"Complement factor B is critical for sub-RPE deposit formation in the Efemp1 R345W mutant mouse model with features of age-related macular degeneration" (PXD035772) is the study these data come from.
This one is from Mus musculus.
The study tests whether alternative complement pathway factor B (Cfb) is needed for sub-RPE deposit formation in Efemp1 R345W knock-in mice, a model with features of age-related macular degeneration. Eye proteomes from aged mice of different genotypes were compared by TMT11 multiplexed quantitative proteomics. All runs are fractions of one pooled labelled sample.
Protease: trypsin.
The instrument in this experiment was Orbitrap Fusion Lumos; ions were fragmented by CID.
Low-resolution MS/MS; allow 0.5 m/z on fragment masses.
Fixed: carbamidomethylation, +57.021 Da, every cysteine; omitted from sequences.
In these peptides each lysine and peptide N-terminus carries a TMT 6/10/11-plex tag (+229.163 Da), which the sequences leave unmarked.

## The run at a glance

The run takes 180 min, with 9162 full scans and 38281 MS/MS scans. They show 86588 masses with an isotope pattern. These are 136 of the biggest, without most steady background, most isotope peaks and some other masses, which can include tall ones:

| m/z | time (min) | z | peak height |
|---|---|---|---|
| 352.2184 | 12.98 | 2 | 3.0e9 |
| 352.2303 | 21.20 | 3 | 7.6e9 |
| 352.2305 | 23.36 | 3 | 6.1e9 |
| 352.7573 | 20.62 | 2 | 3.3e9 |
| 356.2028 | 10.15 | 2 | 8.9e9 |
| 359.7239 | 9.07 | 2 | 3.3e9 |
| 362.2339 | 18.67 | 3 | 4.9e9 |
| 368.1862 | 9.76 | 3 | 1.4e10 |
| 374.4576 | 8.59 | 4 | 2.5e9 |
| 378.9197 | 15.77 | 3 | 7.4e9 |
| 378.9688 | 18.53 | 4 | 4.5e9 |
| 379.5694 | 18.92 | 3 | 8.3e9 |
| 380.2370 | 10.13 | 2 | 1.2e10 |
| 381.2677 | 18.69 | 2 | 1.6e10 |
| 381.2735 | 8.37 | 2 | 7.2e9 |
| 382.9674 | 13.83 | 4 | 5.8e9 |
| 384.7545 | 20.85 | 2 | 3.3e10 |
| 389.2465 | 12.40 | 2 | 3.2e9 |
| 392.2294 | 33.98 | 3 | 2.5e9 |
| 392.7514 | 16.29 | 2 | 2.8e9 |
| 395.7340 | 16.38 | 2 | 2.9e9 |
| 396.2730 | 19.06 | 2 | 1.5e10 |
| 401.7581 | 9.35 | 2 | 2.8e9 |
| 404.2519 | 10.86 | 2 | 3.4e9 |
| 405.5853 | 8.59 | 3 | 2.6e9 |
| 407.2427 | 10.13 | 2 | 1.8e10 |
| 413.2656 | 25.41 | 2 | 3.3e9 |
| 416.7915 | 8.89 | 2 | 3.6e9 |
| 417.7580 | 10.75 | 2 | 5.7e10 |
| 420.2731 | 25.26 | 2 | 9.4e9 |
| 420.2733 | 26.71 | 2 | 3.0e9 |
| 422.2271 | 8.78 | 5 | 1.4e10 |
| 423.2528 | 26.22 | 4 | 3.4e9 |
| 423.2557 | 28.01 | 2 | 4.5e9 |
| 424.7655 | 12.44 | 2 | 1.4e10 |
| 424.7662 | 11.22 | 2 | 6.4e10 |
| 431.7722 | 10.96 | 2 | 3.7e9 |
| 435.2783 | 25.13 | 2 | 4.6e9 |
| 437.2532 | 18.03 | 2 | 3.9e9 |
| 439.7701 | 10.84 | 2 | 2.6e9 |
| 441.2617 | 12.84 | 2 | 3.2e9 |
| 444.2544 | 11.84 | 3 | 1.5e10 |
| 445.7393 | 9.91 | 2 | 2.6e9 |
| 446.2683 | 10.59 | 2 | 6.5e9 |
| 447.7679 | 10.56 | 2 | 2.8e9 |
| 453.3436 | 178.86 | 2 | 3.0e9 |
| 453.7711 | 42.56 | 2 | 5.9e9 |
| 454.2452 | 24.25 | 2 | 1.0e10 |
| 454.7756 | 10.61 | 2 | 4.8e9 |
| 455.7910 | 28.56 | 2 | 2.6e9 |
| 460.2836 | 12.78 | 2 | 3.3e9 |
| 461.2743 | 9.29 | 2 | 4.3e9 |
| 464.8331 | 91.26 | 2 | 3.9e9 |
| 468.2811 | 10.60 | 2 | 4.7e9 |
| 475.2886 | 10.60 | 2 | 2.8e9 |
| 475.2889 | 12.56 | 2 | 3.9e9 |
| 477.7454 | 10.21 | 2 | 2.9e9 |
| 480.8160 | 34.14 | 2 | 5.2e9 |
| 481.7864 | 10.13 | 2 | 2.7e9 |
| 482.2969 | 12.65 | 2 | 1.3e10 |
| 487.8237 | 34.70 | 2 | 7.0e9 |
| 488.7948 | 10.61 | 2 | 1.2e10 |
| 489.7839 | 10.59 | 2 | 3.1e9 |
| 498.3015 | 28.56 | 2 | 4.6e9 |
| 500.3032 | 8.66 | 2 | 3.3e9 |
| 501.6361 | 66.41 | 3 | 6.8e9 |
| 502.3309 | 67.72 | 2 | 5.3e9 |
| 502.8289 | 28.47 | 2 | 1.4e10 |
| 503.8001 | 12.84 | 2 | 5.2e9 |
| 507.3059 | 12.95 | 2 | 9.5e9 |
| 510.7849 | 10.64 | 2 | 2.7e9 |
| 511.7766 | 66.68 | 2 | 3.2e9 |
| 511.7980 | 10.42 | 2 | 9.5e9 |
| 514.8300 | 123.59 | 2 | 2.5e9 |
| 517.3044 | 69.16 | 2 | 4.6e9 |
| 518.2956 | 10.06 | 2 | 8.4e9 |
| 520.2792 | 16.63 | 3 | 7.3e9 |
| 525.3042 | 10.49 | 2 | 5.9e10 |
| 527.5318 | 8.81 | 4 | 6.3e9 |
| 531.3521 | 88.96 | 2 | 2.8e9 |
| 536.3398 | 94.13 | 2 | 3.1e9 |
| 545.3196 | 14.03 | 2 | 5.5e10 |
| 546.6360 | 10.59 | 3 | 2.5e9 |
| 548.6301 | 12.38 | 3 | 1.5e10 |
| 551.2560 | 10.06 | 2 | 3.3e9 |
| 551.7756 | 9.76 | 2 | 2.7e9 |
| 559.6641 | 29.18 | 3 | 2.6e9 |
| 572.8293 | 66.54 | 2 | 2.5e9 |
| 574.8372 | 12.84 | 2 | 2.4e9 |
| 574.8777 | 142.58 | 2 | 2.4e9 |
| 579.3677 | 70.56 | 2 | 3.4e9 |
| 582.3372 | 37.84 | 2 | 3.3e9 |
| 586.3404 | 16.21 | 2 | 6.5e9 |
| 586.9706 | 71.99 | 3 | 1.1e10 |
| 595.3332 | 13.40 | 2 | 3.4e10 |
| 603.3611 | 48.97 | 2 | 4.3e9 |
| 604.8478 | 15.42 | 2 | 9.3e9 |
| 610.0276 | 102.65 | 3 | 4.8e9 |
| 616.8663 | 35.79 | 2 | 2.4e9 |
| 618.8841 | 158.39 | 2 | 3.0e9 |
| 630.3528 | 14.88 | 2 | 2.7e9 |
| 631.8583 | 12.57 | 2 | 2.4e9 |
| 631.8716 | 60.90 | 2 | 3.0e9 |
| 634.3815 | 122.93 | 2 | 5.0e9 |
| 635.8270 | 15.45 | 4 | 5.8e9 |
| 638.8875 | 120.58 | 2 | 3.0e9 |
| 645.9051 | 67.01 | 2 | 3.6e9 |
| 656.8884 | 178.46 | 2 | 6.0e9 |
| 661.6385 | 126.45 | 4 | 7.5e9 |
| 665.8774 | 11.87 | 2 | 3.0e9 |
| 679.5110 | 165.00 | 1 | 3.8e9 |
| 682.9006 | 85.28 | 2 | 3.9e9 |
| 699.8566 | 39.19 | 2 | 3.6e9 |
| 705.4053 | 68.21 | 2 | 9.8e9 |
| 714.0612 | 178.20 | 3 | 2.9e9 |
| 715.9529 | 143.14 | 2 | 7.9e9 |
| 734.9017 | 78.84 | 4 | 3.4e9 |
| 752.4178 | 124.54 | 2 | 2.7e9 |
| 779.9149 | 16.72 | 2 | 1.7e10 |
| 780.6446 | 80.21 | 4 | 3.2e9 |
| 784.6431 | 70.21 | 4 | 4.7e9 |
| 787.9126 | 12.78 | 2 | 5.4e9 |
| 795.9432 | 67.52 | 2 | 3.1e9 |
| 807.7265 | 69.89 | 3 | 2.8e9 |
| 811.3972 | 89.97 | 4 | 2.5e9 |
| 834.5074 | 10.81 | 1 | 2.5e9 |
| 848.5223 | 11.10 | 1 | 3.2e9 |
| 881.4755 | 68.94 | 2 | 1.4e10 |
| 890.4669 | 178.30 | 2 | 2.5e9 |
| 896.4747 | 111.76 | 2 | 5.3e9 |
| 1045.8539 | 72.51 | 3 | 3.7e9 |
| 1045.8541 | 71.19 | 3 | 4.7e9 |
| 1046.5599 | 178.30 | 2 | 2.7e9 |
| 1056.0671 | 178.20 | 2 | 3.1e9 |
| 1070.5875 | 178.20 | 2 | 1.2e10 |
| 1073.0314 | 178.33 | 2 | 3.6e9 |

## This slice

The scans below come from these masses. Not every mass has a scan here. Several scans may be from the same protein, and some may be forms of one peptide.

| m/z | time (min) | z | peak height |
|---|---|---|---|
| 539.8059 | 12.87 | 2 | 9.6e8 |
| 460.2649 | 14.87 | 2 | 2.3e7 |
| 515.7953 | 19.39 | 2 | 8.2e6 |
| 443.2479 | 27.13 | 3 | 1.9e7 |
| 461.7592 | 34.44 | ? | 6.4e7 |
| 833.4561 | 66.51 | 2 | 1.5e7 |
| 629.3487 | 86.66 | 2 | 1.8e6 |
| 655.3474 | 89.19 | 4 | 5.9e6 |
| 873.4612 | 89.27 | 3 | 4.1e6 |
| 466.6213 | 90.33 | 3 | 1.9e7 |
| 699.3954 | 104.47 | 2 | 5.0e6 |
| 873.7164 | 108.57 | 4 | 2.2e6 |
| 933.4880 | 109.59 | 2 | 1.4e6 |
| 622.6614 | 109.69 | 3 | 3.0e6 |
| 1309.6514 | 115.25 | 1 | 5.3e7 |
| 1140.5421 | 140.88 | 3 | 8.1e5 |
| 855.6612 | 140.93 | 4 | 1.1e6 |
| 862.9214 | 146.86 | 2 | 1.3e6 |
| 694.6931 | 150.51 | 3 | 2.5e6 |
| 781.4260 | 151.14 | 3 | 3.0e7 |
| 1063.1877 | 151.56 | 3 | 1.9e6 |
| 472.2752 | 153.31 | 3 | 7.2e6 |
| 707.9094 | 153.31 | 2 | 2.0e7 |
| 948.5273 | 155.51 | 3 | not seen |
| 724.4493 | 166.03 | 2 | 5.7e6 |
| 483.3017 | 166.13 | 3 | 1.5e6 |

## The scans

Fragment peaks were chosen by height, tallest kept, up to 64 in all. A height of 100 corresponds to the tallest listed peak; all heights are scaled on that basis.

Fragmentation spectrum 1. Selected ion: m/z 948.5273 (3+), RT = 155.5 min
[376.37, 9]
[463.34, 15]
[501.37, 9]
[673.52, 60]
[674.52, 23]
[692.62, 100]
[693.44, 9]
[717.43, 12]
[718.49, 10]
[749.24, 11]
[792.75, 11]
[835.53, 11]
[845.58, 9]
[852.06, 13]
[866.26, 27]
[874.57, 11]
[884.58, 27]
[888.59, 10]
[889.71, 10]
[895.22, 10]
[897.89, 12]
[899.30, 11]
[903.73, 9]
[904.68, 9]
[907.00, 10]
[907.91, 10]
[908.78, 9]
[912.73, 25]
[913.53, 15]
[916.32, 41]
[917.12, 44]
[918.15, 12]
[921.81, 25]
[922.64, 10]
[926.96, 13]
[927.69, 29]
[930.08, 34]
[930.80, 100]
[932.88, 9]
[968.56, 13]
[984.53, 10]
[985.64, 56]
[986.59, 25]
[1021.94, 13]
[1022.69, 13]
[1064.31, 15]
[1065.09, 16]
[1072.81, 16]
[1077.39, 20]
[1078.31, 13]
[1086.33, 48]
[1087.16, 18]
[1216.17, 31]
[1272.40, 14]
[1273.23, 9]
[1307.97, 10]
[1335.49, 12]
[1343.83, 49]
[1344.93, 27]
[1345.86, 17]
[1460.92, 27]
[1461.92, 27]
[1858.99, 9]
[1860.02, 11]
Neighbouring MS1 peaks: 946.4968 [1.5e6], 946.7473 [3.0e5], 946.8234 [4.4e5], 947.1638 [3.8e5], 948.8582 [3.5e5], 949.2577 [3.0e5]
Likeliest peptide: AISSEGARPAVDLSFQPSQPLSK, 0.99
Source protein: Tuberin (Tsc2, Q61037)
Annotation:
376.37	y1
463.34	y2
673.52	y4
888.59	y6
985.64	y7
1460.92	y11
1064.31	y18(2+)
1272.40	y22(2+)
501.37	b3
717.43	b5
845.58	b7
692.62	b12(2+)
749.24	b13(2+)
792.75	b14(2+)
866.26	b15(2+)
1858.99	b16
930.08	b16(2+)
1021.94	b18(2+)
1086.33	b19(2+)
968.56	y7-17
984.53	b8-17
1077.39	b19-18(2+)
674.52	y4 iso1
986.59	y7 iso1
1461.92	y11 iso1
1860.02	b16 iso1

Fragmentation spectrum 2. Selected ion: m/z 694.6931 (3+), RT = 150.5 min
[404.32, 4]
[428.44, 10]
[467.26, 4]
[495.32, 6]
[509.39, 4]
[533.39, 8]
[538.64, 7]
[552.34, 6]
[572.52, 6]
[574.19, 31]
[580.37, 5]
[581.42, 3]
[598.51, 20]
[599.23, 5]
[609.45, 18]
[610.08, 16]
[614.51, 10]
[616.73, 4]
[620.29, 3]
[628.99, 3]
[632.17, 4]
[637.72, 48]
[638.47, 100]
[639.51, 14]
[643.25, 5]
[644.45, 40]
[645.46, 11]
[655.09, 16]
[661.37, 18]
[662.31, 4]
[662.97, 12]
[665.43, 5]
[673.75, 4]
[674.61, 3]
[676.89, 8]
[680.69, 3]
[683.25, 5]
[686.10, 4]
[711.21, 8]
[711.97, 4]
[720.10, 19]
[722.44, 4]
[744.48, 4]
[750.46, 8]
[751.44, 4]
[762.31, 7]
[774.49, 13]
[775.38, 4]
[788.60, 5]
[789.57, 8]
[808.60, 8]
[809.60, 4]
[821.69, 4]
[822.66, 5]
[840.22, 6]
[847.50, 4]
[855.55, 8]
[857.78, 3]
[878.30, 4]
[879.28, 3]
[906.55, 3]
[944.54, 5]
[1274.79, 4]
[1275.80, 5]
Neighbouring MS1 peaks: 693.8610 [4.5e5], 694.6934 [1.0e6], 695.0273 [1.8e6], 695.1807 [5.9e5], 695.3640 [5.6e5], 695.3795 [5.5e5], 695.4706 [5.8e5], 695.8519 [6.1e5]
Likeliest peptide: SDVLPGGPADGLLQENDR, 0.90
Source protein: Tight junction protein 2 (Tjp2, Q9Z0U1)
Annotation:
533.39	y4
661.37	y5
774.49	y6
944.54	y8
614.51	y11(2+)
720.10	y14(2+)
644.45	b4
855.55	b7
428.44	b7(2+)
598.51	b11(2+)
655.09	b12(2+)
645.46	b4 iso1
662.31	y5 iso1
775.38	y6 iso1

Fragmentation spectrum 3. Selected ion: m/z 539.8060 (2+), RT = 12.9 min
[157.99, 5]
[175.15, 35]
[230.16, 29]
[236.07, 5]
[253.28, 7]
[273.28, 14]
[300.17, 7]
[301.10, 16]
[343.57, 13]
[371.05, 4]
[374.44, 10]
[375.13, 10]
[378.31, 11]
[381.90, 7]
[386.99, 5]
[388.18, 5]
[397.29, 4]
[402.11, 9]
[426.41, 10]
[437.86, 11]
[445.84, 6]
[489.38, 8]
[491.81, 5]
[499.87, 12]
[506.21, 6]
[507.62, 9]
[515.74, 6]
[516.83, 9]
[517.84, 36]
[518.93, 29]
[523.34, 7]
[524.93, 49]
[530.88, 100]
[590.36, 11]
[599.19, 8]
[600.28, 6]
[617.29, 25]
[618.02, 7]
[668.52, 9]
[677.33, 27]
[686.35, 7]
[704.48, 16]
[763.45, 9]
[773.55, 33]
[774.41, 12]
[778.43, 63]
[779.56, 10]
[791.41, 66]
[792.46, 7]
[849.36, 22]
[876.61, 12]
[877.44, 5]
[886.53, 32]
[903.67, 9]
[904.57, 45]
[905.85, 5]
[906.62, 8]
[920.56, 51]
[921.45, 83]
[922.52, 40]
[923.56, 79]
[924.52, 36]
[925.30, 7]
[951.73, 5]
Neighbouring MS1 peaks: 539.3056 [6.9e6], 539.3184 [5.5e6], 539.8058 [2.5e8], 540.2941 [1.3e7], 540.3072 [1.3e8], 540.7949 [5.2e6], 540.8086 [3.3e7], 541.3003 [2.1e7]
Likeliest peptide: ATSQSSIR, 0.95
Source protein: Thioredoxin-related transmembrane protein 1 (Tmx1, Q8VBT0)
Annotation:
175.15	y1
375.13	y3
590.36	y5
677.33	y6
778.43	y7
301.10	b1
402.11	b2
489.38	b3
617.29	b4
704.48	b5
791.41	b6
904.57	b7
157.99	y1-17
686.35	b5-18
886.53	b7-18
273.28	a1
374.44	a2
763.45	a6
530.88	p-18(2+)
779.56	y7 iso1
792.46	b6 iso1

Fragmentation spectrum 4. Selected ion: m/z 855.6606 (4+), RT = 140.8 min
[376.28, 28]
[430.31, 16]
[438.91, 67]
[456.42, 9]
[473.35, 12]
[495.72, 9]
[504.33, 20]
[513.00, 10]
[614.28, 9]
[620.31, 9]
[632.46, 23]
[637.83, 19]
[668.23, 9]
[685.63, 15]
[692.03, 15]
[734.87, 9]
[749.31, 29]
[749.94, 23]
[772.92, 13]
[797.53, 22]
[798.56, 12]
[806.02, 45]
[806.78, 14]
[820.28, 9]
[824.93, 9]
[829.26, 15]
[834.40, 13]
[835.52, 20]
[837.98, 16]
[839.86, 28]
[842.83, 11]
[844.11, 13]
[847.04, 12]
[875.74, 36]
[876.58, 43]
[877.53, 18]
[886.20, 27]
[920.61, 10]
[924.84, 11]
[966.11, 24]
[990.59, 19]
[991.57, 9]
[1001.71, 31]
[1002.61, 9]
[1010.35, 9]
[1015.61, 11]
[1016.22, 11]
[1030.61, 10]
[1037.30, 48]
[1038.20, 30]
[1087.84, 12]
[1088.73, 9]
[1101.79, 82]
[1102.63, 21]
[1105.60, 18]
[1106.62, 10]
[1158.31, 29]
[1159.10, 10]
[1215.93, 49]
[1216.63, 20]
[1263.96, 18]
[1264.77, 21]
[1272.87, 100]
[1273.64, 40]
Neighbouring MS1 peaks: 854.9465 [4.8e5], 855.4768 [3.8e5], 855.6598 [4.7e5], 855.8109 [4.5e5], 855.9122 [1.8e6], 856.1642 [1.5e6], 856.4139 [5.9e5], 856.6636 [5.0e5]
Likeliest peptide: ASHLGSELGGTEELCCAAELDNPM(ox)QQK, 0.99
Source protein: Phospholipid transfer protein C2CD2L (C2cd2l, Q80X80)
Annotation:
376.28	y1
504.33	y2
632.46	y3
876.58	y5
438.91	y5(2+)
990.59	y6
1105.60	y7
456.42	b7(2+)
513.00	b8(2+)
749.31	b13(2+)
806.02	b14(2+)
886.20	b15(2+)
966.11	b16(2+)
1001.71	b17(2+)
1037.30	b18(2+)
1101.79	b19(2+)
1158.31	b20(2+)
1215.93	b21(2+)
1272.87	b22(2+)
620.31	b4-18 or b11(2+)
877.53	y5 iso1
991.57	y6 iso1
1106.62	y7 iso1

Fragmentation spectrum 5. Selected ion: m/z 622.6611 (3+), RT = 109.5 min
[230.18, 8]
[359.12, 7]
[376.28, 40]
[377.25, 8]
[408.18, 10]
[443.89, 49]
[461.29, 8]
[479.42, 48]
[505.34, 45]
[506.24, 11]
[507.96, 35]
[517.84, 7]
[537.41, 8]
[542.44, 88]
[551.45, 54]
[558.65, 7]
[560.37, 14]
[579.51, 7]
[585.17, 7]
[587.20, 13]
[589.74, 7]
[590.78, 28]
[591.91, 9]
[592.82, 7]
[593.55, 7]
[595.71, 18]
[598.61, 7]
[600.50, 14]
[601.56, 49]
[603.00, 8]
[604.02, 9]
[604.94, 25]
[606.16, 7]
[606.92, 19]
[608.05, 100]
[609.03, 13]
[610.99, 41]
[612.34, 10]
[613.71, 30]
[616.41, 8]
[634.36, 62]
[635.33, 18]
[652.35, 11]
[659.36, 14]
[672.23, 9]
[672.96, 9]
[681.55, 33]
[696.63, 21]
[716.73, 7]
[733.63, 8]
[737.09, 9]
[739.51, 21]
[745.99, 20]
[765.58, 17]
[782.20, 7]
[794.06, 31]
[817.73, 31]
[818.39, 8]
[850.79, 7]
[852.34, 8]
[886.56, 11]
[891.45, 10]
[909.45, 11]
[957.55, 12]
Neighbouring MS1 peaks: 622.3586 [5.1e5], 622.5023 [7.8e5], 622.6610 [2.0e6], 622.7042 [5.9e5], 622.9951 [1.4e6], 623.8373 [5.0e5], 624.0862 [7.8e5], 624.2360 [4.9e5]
Likeliest peptide: EPPVYAAGSMEEK, 0.99
Source protein: Zinc finger protein 512 (Znf512, Q69Z99)
Annotation:
376.28	y1
505.34	y2
634.36	y3
765.58	y4
852.34	y5
909.45	y6
608.05	y9(2+)
652.35	b4
886.56	b6
443.89	b6(2+)
957.55	b7
479.42	b7(2+)
507.96	b8(2+)
551.45	b9(2+)
681.55	b11(2+)
616.41	y3-18
542.44	b9-18(2+)
737.09	b12-18(2+)
377.25	y1 iso1
506.24	y2 iso1
635.33	y3 iso1

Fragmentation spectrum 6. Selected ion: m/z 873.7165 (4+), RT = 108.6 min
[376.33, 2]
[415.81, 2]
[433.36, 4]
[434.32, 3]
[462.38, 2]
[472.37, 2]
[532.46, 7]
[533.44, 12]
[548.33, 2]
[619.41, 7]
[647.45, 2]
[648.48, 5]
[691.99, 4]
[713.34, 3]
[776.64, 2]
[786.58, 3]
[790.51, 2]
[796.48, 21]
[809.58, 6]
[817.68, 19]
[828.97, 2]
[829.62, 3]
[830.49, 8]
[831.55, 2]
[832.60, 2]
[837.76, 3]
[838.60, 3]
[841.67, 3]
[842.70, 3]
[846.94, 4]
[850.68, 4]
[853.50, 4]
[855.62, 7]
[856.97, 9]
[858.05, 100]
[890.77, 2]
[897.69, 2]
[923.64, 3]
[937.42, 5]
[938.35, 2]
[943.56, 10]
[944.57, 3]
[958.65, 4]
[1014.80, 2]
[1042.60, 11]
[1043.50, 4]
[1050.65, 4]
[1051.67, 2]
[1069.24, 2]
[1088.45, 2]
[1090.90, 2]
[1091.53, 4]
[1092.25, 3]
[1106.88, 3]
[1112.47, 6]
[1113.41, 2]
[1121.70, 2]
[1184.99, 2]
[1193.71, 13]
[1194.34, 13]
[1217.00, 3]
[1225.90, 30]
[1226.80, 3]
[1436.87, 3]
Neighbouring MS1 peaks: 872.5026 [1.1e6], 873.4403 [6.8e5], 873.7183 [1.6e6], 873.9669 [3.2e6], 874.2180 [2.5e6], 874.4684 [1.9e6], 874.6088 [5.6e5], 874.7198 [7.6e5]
Likeliest peptide: ACSAPGGLVPSEKPPTM(ox)SQAQPSIPRPTR, 0.90
Source protein: Phospholipid transfer protein C2CD2L (C2cd2l, Q80X80)
Annotation:
923.64	y8
890.77	y16(2+)
1225.90	y20(2+)
817.68	y20(3+)
548.33	b3
619.41	b4
830.49	b7
943.56	b8
1042.60	b9
856.97	b13(2+)
809.58	y7-17
433.36	a2
831.55	b7 iso1
944.57	b8 iso1
1043.50	b9 iso1

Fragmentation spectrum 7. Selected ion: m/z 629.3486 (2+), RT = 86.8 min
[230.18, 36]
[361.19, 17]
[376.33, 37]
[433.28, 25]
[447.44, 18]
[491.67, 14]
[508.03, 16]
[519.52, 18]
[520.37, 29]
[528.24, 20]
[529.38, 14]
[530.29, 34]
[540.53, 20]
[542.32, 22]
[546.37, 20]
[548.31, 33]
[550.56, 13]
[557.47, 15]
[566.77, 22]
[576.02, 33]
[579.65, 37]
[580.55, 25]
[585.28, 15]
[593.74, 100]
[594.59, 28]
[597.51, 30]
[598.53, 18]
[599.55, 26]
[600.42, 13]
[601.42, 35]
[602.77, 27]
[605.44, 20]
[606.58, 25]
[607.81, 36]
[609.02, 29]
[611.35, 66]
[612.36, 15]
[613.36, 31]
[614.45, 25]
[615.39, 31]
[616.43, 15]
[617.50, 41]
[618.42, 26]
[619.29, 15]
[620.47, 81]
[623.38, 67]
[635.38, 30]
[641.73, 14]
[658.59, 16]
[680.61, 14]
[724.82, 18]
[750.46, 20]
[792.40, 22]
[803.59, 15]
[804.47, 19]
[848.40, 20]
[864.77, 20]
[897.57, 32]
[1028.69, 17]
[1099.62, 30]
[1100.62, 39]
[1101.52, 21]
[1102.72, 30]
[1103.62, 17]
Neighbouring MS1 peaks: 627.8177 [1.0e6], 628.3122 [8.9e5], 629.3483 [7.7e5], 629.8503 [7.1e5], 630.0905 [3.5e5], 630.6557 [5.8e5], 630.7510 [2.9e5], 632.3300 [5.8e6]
Likeliest peptide: MFDSTAK, 0.99
Source protein: A-kinase anchor protein SPHKAP (Sphkap, Q6NSW3)
Annotation:
376.33	y1
447.44	y2
548.31	y3
635.38	y4
750.46	y5
897.57	y6
361.19	b1
623.38	b3
620.47	p-18(2+)

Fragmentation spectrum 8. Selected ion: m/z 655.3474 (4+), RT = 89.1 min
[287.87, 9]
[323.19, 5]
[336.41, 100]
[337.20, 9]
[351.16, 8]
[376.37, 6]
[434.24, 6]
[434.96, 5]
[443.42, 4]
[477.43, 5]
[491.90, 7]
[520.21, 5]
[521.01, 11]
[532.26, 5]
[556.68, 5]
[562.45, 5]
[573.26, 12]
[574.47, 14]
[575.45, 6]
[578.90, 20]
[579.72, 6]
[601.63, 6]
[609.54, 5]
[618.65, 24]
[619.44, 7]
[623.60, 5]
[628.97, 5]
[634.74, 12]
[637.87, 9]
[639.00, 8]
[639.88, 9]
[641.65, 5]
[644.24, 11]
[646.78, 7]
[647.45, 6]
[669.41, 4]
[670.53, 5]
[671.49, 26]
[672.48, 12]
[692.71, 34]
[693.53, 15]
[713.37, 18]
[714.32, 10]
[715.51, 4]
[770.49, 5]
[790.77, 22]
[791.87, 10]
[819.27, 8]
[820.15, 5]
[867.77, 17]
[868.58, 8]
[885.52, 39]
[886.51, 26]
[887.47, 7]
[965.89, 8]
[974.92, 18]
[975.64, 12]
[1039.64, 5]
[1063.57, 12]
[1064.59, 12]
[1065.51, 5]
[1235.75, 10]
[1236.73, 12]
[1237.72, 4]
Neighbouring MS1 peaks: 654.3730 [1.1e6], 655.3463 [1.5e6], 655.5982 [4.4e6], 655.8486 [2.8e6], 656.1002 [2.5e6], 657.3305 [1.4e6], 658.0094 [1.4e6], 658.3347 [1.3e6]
Likeliest peptide: SSPPATDPGPVPSSPSQEPPTK, 0.99
Source protein: UBX domain-containing protein 1 (Ubxn1, Q922Y1)
Annotation:
477.43	y2
574.47	y3
287.87	y3(2+)
671.49	y4
336.41	y4(2+)
644.24	y10(2+)
692.71	y11(2+)
790.77	y13(2+)
819.27	y14(2+)
867.77	y15(2+)
975.64	y17(2+)
669.41	b5
770.49	b6
885.52	b7
1039.64	b9
1235.75	b11
618.65	b11(2+)
974.92	b18(2+)
609.54	b11-18(2+)
575.45	y3 iso1
672.48	y4 iso1
886.51	b7 iso1

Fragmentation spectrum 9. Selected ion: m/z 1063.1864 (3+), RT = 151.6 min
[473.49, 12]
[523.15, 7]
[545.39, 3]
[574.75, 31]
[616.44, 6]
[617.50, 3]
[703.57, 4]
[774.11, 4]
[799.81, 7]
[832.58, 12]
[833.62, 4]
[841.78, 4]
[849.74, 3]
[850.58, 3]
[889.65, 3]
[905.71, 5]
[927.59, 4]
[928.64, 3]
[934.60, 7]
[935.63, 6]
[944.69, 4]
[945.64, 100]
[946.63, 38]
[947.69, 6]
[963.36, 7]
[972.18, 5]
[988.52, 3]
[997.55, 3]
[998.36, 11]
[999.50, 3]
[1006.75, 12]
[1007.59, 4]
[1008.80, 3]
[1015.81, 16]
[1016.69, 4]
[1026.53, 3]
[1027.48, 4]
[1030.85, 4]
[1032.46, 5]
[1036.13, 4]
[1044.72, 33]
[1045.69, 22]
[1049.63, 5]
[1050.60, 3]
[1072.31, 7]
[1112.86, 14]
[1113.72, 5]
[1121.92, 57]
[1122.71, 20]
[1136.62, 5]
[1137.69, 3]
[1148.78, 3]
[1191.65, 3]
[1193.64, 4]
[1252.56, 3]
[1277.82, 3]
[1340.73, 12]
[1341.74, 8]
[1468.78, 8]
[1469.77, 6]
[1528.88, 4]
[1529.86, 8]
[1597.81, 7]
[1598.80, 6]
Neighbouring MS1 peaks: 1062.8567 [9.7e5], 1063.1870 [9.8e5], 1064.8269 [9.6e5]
Likeliest peptide: LTTASEGCSGFQETEDSIVPNTQEK at M+1, 0.80; LTTASEGCSGFQ(deam)ETEDSIVPNTQEK, 0.10
Source protein: A-kinase anchor protein SPHKAP (Sphkap, Q6NSW3)
Annotation (best match):
945.64	y6
473.49	y6(2+)
1044.72	y7
997.55	y15(2+)
545.39	b3
703.57	b5
832.58	b6
889.65	b7
1049.63	b8
1136.62	b9
1193.64	b10
1340.73	b11
1468.78	b12
1597.81	b13
972.18	b16(2+)
1015.81	b17(2+)
1121.92	b19(2+)
927.59	y6-18
1006.75	b17-18(2+)
1112.86	b19-18(2+)
833.62	b6 iso1
946.63	y6 iso1
1045.69	y7 iso1
1050.60	b8 iso1
1137.69	b9 iso1
1469.77	b12 iso1
1598.80	b13 iso1

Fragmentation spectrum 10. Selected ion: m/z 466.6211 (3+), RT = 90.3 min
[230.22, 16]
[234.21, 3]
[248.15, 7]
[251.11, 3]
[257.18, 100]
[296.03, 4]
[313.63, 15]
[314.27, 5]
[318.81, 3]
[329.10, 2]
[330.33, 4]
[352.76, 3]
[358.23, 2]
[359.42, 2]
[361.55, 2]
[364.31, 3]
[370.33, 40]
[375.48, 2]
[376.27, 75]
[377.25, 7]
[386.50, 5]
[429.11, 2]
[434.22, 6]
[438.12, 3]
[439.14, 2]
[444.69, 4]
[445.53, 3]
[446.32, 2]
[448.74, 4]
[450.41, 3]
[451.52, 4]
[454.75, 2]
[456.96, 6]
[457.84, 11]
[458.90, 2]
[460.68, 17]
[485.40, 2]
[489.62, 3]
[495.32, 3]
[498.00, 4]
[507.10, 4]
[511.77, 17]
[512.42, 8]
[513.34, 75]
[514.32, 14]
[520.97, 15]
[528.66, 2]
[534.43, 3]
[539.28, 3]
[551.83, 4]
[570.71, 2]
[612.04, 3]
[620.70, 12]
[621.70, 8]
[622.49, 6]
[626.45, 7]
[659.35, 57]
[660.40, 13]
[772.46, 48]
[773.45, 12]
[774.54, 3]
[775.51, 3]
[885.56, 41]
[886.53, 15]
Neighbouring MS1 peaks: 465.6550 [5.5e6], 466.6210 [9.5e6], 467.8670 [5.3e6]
Likeliest peptide: VQSDLLHK, 0.98
Source protein: Sodium-coupled neutral amino acid symporter 1 (Slc38a1, Q8K2P7)
Annotation:
376.27	y1
513.34	y2
257.18	y2(2+)
626.45	y3
313.63	y3(2+)
370.33	y4(2+)
659.35	b4
772.46	b5
885.56	b6
511.77	b7(2+)
358.23	y1-18
495.32	y2-18
460.68	p-18(3+)
377.25	y1 iso1
514.32	y2 iso1
660.40	b4 iso1
773.45	b5 iso1
886.53	b6 iso1

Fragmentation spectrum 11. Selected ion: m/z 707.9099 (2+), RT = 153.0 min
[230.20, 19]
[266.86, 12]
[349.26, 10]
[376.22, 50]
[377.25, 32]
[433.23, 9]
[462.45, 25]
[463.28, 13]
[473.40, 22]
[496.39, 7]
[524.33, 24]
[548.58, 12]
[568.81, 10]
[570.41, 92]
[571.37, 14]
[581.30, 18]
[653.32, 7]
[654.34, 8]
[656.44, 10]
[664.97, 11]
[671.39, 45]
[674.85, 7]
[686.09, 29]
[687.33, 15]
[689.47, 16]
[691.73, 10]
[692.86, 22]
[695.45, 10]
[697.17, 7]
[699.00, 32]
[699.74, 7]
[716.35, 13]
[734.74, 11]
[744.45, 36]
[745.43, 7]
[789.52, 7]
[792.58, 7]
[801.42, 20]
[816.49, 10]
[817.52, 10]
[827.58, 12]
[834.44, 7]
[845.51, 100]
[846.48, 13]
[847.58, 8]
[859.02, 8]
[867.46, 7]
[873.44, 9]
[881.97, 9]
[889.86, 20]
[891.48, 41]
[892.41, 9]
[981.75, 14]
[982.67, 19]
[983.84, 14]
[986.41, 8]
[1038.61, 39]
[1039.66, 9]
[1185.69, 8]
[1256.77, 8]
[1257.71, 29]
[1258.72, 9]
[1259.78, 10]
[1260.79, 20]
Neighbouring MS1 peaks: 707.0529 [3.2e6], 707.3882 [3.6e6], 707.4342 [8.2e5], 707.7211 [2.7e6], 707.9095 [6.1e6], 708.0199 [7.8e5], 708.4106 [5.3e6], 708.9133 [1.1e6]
Likeliest peptide: FFGYTPPK, 0.99
Source protein: Histidine-rich glycoprotein (Hrg, Q9ESB3)
Annotation:
376.22	y1
473.40	y2
570.41	y3
671.39	y4
834.44	y5
891.48	y6
1038.61	y7
524.33	b2
581.30	b3
744.45	b4
845.51	b5
653.32	y4-18
654.34	y4-17
816.49	y5-18
349.26	a1
496.39	a2
699.00	p-18(2+)
571.37	y3 iso1
745.43	b4 iso1
846.48	b5 iso1
892.41	y6 iso1

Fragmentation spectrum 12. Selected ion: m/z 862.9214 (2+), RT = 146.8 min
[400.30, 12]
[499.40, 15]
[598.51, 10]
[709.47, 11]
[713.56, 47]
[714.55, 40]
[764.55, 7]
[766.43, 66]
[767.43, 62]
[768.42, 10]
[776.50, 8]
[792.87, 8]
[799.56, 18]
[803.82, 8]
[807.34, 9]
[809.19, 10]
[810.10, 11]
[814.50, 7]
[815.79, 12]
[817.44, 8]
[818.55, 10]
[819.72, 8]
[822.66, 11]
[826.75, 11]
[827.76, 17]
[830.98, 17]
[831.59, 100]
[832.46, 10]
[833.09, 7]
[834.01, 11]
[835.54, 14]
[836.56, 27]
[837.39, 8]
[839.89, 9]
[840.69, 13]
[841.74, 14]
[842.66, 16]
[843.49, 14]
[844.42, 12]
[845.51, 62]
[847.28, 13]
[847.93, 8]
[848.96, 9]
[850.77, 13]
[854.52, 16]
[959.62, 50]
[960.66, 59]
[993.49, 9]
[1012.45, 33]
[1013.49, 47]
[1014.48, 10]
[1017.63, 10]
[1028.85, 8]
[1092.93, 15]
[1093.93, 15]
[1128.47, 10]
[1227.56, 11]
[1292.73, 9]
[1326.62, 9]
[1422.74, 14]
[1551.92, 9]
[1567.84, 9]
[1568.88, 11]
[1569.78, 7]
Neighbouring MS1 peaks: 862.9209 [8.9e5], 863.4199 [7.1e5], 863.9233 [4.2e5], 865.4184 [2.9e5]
Likeliest peptide: GLVVDMN(deam)GFEEER, 0.99
Source protein: Alanine--tRNA ligase, cytoplasmic (Aars1, Q8BGQ7)
Annotation:
709.47	y5
766.43	y6
1012.45	y8
400.30	b2
499.40	b3
598.51	b4
713.56	b5
959.62	b7
1292.73	b10

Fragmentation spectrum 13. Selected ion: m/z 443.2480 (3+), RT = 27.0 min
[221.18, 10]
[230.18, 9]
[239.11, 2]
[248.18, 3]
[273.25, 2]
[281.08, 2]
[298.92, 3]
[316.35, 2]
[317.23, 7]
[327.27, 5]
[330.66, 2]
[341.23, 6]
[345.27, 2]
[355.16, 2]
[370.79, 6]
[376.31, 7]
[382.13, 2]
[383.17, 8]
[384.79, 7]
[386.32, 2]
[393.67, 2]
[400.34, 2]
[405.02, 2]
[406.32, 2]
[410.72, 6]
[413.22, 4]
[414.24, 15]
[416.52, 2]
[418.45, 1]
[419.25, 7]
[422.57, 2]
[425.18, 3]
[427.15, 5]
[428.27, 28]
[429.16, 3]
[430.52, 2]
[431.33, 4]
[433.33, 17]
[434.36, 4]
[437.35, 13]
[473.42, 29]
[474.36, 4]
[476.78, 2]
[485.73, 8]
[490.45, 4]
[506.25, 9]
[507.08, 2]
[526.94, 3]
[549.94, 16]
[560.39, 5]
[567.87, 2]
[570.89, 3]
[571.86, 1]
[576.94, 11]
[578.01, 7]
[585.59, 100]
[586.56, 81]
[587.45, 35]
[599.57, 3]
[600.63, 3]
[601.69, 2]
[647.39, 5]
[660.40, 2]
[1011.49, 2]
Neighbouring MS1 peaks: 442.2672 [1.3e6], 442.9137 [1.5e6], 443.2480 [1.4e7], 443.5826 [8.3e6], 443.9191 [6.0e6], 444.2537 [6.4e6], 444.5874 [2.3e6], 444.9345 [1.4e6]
Likeliest peptide: SRSHRYHR, 0.98
Source protein: Arginine/serine-rich protein 1 (Rsrp1, Q3UC65)
Annotation:
384.79	y5(2+)
428.27	y6(2+)
506.25	y7(2+)
317.23	b1
473.42	b2
560.39	b3
437.35	p-18(3+)
474.36	b2 iso1

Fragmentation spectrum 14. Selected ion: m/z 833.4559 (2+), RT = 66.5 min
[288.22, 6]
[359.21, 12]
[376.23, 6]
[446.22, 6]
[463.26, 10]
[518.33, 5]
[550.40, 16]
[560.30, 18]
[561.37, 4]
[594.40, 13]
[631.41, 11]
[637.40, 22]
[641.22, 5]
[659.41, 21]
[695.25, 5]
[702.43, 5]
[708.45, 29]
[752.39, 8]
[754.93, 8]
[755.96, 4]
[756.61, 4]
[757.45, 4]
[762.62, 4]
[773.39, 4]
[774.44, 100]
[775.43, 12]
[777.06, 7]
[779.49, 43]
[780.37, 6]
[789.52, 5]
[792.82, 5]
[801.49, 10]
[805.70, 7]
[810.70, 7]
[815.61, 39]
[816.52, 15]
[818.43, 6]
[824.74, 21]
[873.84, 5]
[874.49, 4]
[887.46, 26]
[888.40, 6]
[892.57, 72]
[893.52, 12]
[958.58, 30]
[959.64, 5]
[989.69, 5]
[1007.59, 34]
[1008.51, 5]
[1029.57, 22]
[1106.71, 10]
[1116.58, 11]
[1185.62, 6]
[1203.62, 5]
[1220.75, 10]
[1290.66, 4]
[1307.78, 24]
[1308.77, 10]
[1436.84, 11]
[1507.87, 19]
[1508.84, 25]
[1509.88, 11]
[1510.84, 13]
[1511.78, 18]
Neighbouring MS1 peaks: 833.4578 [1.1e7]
Likeliest peptide: ESNVDIAASSSK, 0.99
Source protein: Glucose-6-phosphate exchanger SLC37A2 (Slc37a2, Q9WU81)
Annotation:
376.23	y1
463.26	y2
550.40	y3
637.40	y4
708.45	y5
779.49	y6
892.57	y7
1007.59	y8
1106.71	y9
1220.75	y10
1307.78	y11
359.21	b1
560.30	b3
659.41	b4
774.44	b5
887.46	b6
958.58	b7
1029.57	b8
1116.58	b9
1203.62	b10
874.49	y7-18
989.69	y8-18
1185.62	b10-18
631.41	a4
824.74	p-18(2+)
561.37	b3 iso1
775.43	b5 iso1
780.37	y6 iso1
888.40	b6 iso1
893.52	y7 iso1
959.64	b7 iso1
1008.51	y8 iso1
1308.77	y11 iso1

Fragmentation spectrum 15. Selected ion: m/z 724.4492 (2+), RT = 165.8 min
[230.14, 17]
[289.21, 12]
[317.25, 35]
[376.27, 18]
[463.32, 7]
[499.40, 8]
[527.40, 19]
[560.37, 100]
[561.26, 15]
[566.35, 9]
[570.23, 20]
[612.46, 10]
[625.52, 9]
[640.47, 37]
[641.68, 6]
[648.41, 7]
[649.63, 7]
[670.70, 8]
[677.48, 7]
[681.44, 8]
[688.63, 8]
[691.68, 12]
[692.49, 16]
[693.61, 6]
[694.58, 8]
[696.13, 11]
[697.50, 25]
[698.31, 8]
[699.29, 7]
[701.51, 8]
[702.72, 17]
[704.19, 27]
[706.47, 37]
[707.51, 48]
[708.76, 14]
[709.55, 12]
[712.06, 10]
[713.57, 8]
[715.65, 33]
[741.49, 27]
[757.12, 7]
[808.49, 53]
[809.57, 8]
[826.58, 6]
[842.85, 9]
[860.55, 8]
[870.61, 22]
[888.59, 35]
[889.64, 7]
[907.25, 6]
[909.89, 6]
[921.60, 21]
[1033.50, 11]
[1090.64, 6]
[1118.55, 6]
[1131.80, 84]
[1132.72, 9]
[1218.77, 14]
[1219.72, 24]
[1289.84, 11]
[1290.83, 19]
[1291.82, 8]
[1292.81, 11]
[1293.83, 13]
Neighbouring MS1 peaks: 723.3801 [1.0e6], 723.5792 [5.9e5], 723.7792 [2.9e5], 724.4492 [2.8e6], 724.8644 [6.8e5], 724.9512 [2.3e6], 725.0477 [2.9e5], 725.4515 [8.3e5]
Likeliest peptide: SPLLTFPSK, 0.99
Source protein: Phosphatidylinositol 4-kinase alpha (Pi4ka, E9Q3L2)
Annotation:
376.27	y1
463.32	y2
560.37	y3
707.51	y4
808.49	y5
921.60	y6
1131.80	y8
566.35	y8(2+)
317.25	b1
527.40	b3
640.47	b4
741.49	b5
888.59	b6
870.61	b6-18
289.21	a1
499.40	a3
612.46	a4
713.57	a5
860.55	a6
715.65	p-18(2+)
561.26	y3 iso1
809.57	y5 iso1
889.64	b6 iso1
1132.72	y8 iso1

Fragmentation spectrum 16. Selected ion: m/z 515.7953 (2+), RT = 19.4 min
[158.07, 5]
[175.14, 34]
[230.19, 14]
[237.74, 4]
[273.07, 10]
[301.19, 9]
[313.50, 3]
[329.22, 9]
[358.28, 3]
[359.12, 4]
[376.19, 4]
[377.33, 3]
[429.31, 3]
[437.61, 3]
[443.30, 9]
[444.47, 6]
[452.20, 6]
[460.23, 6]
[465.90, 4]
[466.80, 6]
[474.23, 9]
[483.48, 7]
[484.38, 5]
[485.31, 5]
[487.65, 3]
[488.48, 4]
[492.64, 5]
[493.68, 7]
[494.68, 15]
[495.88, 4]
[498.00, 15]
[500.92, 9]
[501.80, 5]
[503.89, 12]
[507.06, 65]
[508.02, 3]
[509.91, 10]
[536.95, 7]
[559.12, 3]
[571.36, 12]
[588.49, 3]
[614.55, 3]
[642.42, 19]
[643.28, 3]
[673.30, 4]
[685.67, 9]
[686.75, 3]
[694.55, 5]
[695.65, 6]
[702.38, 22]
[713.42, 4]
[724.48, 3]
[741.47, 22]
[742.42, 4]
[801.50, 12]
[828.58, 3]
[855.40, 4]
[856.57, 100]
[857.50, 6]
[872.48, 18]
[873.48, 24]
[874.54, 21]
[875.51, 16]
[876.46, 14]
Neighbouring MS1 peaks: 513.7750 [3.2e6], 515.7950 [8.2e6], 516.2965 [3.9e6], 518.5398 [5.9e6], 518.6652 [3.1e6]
Likeliest peptide: VNQAVDR, 0.99
Source protein: Synaptic vesicle glycoprotein 2C (Sv2c, Q69ZS6)
Annotation:
175.14	y1
460.23	y4
702.38	y6
329.22	b1
443.30	b2
571.36	b3
642.42	b4
741.47	b5
856.57	b6
158.07	y1-17
273.07	y2-17
724.48	b5-17
301.19	a1
507.06	p-18(2+)
643.28	b4 iso1
742.42	b5 iso1
857.50	b6 iso1

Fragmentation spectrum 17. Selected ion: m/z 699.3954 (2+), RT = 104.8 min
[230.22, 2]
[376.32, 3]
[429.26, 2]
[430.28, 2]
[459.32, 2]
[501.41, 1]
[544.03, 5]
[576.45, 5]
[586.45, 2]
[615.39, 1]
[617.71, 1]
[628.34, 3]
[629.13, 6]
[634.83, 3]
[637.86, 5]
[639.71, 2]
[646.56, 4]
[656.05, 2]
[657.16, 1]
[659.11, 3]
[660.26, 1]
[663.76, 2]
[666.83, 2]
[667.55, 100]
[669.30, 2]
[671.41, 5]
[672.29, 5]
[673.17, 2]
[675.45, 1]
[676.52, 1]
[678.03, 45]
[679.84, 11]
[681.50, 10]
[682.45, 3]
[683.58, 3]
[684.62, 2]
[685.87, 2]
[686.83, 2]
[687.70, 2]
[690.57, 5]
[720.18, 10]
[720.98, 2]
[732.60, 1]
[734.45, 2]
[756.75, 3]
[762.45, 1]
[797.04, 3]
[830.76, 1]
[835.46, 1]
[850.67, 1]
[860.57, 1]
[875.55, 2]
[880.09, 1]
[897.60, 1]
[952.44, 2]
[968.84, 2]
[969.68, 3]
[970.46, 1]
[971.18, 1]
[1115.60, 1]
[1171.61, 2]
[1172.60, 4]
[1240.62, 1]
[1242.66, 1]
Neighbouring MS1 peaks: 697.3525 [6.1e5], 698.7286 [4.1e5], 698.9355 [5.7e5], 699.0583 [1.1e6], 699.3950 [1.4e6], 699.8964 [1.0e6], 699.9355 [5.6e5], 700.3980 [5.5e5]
Likeliest peptide: EAANFIM(ox)K, 0.90
Source protein: Phosphatidylinositol 4-kinase alpha (Pi4ka, E9Q3L2)
Annotation:
376.32	y1
690.57	p-18(2+)

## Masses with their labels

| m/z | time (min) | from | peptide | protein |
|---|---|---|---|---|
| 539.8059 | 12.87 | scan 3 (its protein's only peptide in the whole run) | ATSQSSIR | Tmx1 (rests on one peptide) |
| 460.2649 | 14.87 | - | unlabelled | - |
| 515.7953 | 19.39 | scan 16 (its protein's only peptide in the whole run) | VNQAVDR | Sv2c (rests on one peptide) |
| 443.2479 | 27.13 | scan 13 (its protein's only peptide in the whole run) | SRSHRYHR | Rsrp1 (rests on one peptide) |
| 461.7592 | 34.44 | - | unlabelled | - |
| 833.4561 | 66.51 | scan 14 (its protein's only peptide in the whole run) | ESNVDIAASSSK | Slc37a2 (rests on one peptide) |
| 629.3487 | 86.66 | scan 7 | MFDSTAK | Sphkap |
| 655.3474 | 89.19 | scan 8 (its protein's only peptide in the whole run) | SSPPATDPGPVPSSPSQEPPTK | Ubxn1 (rests on one peptide) |
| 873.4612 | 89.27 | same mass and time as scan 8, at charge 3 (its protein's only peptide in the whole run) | SSPPATDPGPVPSSPSQEPPTK | Ubxn1 (rests on one peptide) |
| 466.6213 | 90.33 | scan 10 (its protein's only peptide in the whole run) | VQSDLLHK | Slc38a1 (rests on one peptide) |
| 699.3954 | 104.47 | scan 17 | EAANFIM(ox)K | Pi4ka |
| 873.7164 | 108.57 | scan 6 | ACSAPGGLVPSEKPPTM(ox)SQAQPSIPRPTR | C2cd2l |
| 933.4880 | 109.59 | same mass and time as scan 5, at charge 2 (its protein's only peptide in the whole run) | EPPVYAAGSMEEK | Znf512 (rests on one peptide) |
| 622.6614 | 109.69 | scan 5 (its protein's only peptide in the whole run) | EPPVYAAGSMEEK | Znf512 (rests on one peptide) |
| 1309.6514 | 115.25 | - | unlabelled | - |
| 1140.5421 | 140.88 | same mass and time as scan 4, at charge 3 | ASHLGSELGGTEELCCAAELDNPM(ox)QQK | C2cd2l |
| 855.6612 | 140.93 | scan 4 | ASHLGSELGGTEELCCAAELDNPM(ox)QQK | C2cd2l |
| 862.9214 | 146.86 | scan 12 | GLVVDMN(deam)GFEEER | Aars1 |
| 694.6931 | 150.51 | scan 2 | SDVLPGGPADGLLQENDR | Tjp2 |
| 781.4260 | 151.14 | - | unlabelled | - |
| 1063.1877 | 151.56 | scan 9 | LTTASEGCSGFQETEDSIVPNTQEK at M+1 (modification uncertain) | Sphkap |
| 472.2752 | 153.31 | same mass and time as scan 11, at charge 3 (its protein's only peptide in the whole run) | FFGYTPPK | Hrg (rests on one peptide) |
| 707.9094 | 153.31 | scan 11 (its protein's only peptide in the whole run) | FFGYTPPK | Hrg (rests on one peptide) |
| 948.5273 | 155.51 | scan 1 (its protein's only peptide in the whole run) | AISSEGARPAVDLSFQPSQPLSK | Tsc2 (rests on one peptide) |
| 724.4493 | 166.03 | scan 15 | SPLLTFPSK | Pi4ka |
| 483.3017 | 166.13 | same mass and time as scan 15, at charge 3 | SPLLTFPSK | Pi4ka |

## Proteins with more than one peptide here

- Scans 4 and 6: 2 peptides of Phospholipid transfer protein C2CD2L (C2cd2l, Q80X80). These scans cover residues 259-287 and 295-321 of its 706 residues.
- Scans 7 and 9: 2 peptides of A-kinase anchor protein SPHKAP (Sphkap, Q6NSW3). These scans cover residues 802-808 and 847-871 of its 1687 residues.
- Scans 15 and 17: 2 peptides of Phosphatidylinositol 4-kinase alpha (Pi4ka, E9Q3L2). These scans cover residues 833-841 and 2072-2079 of its 2105 residues.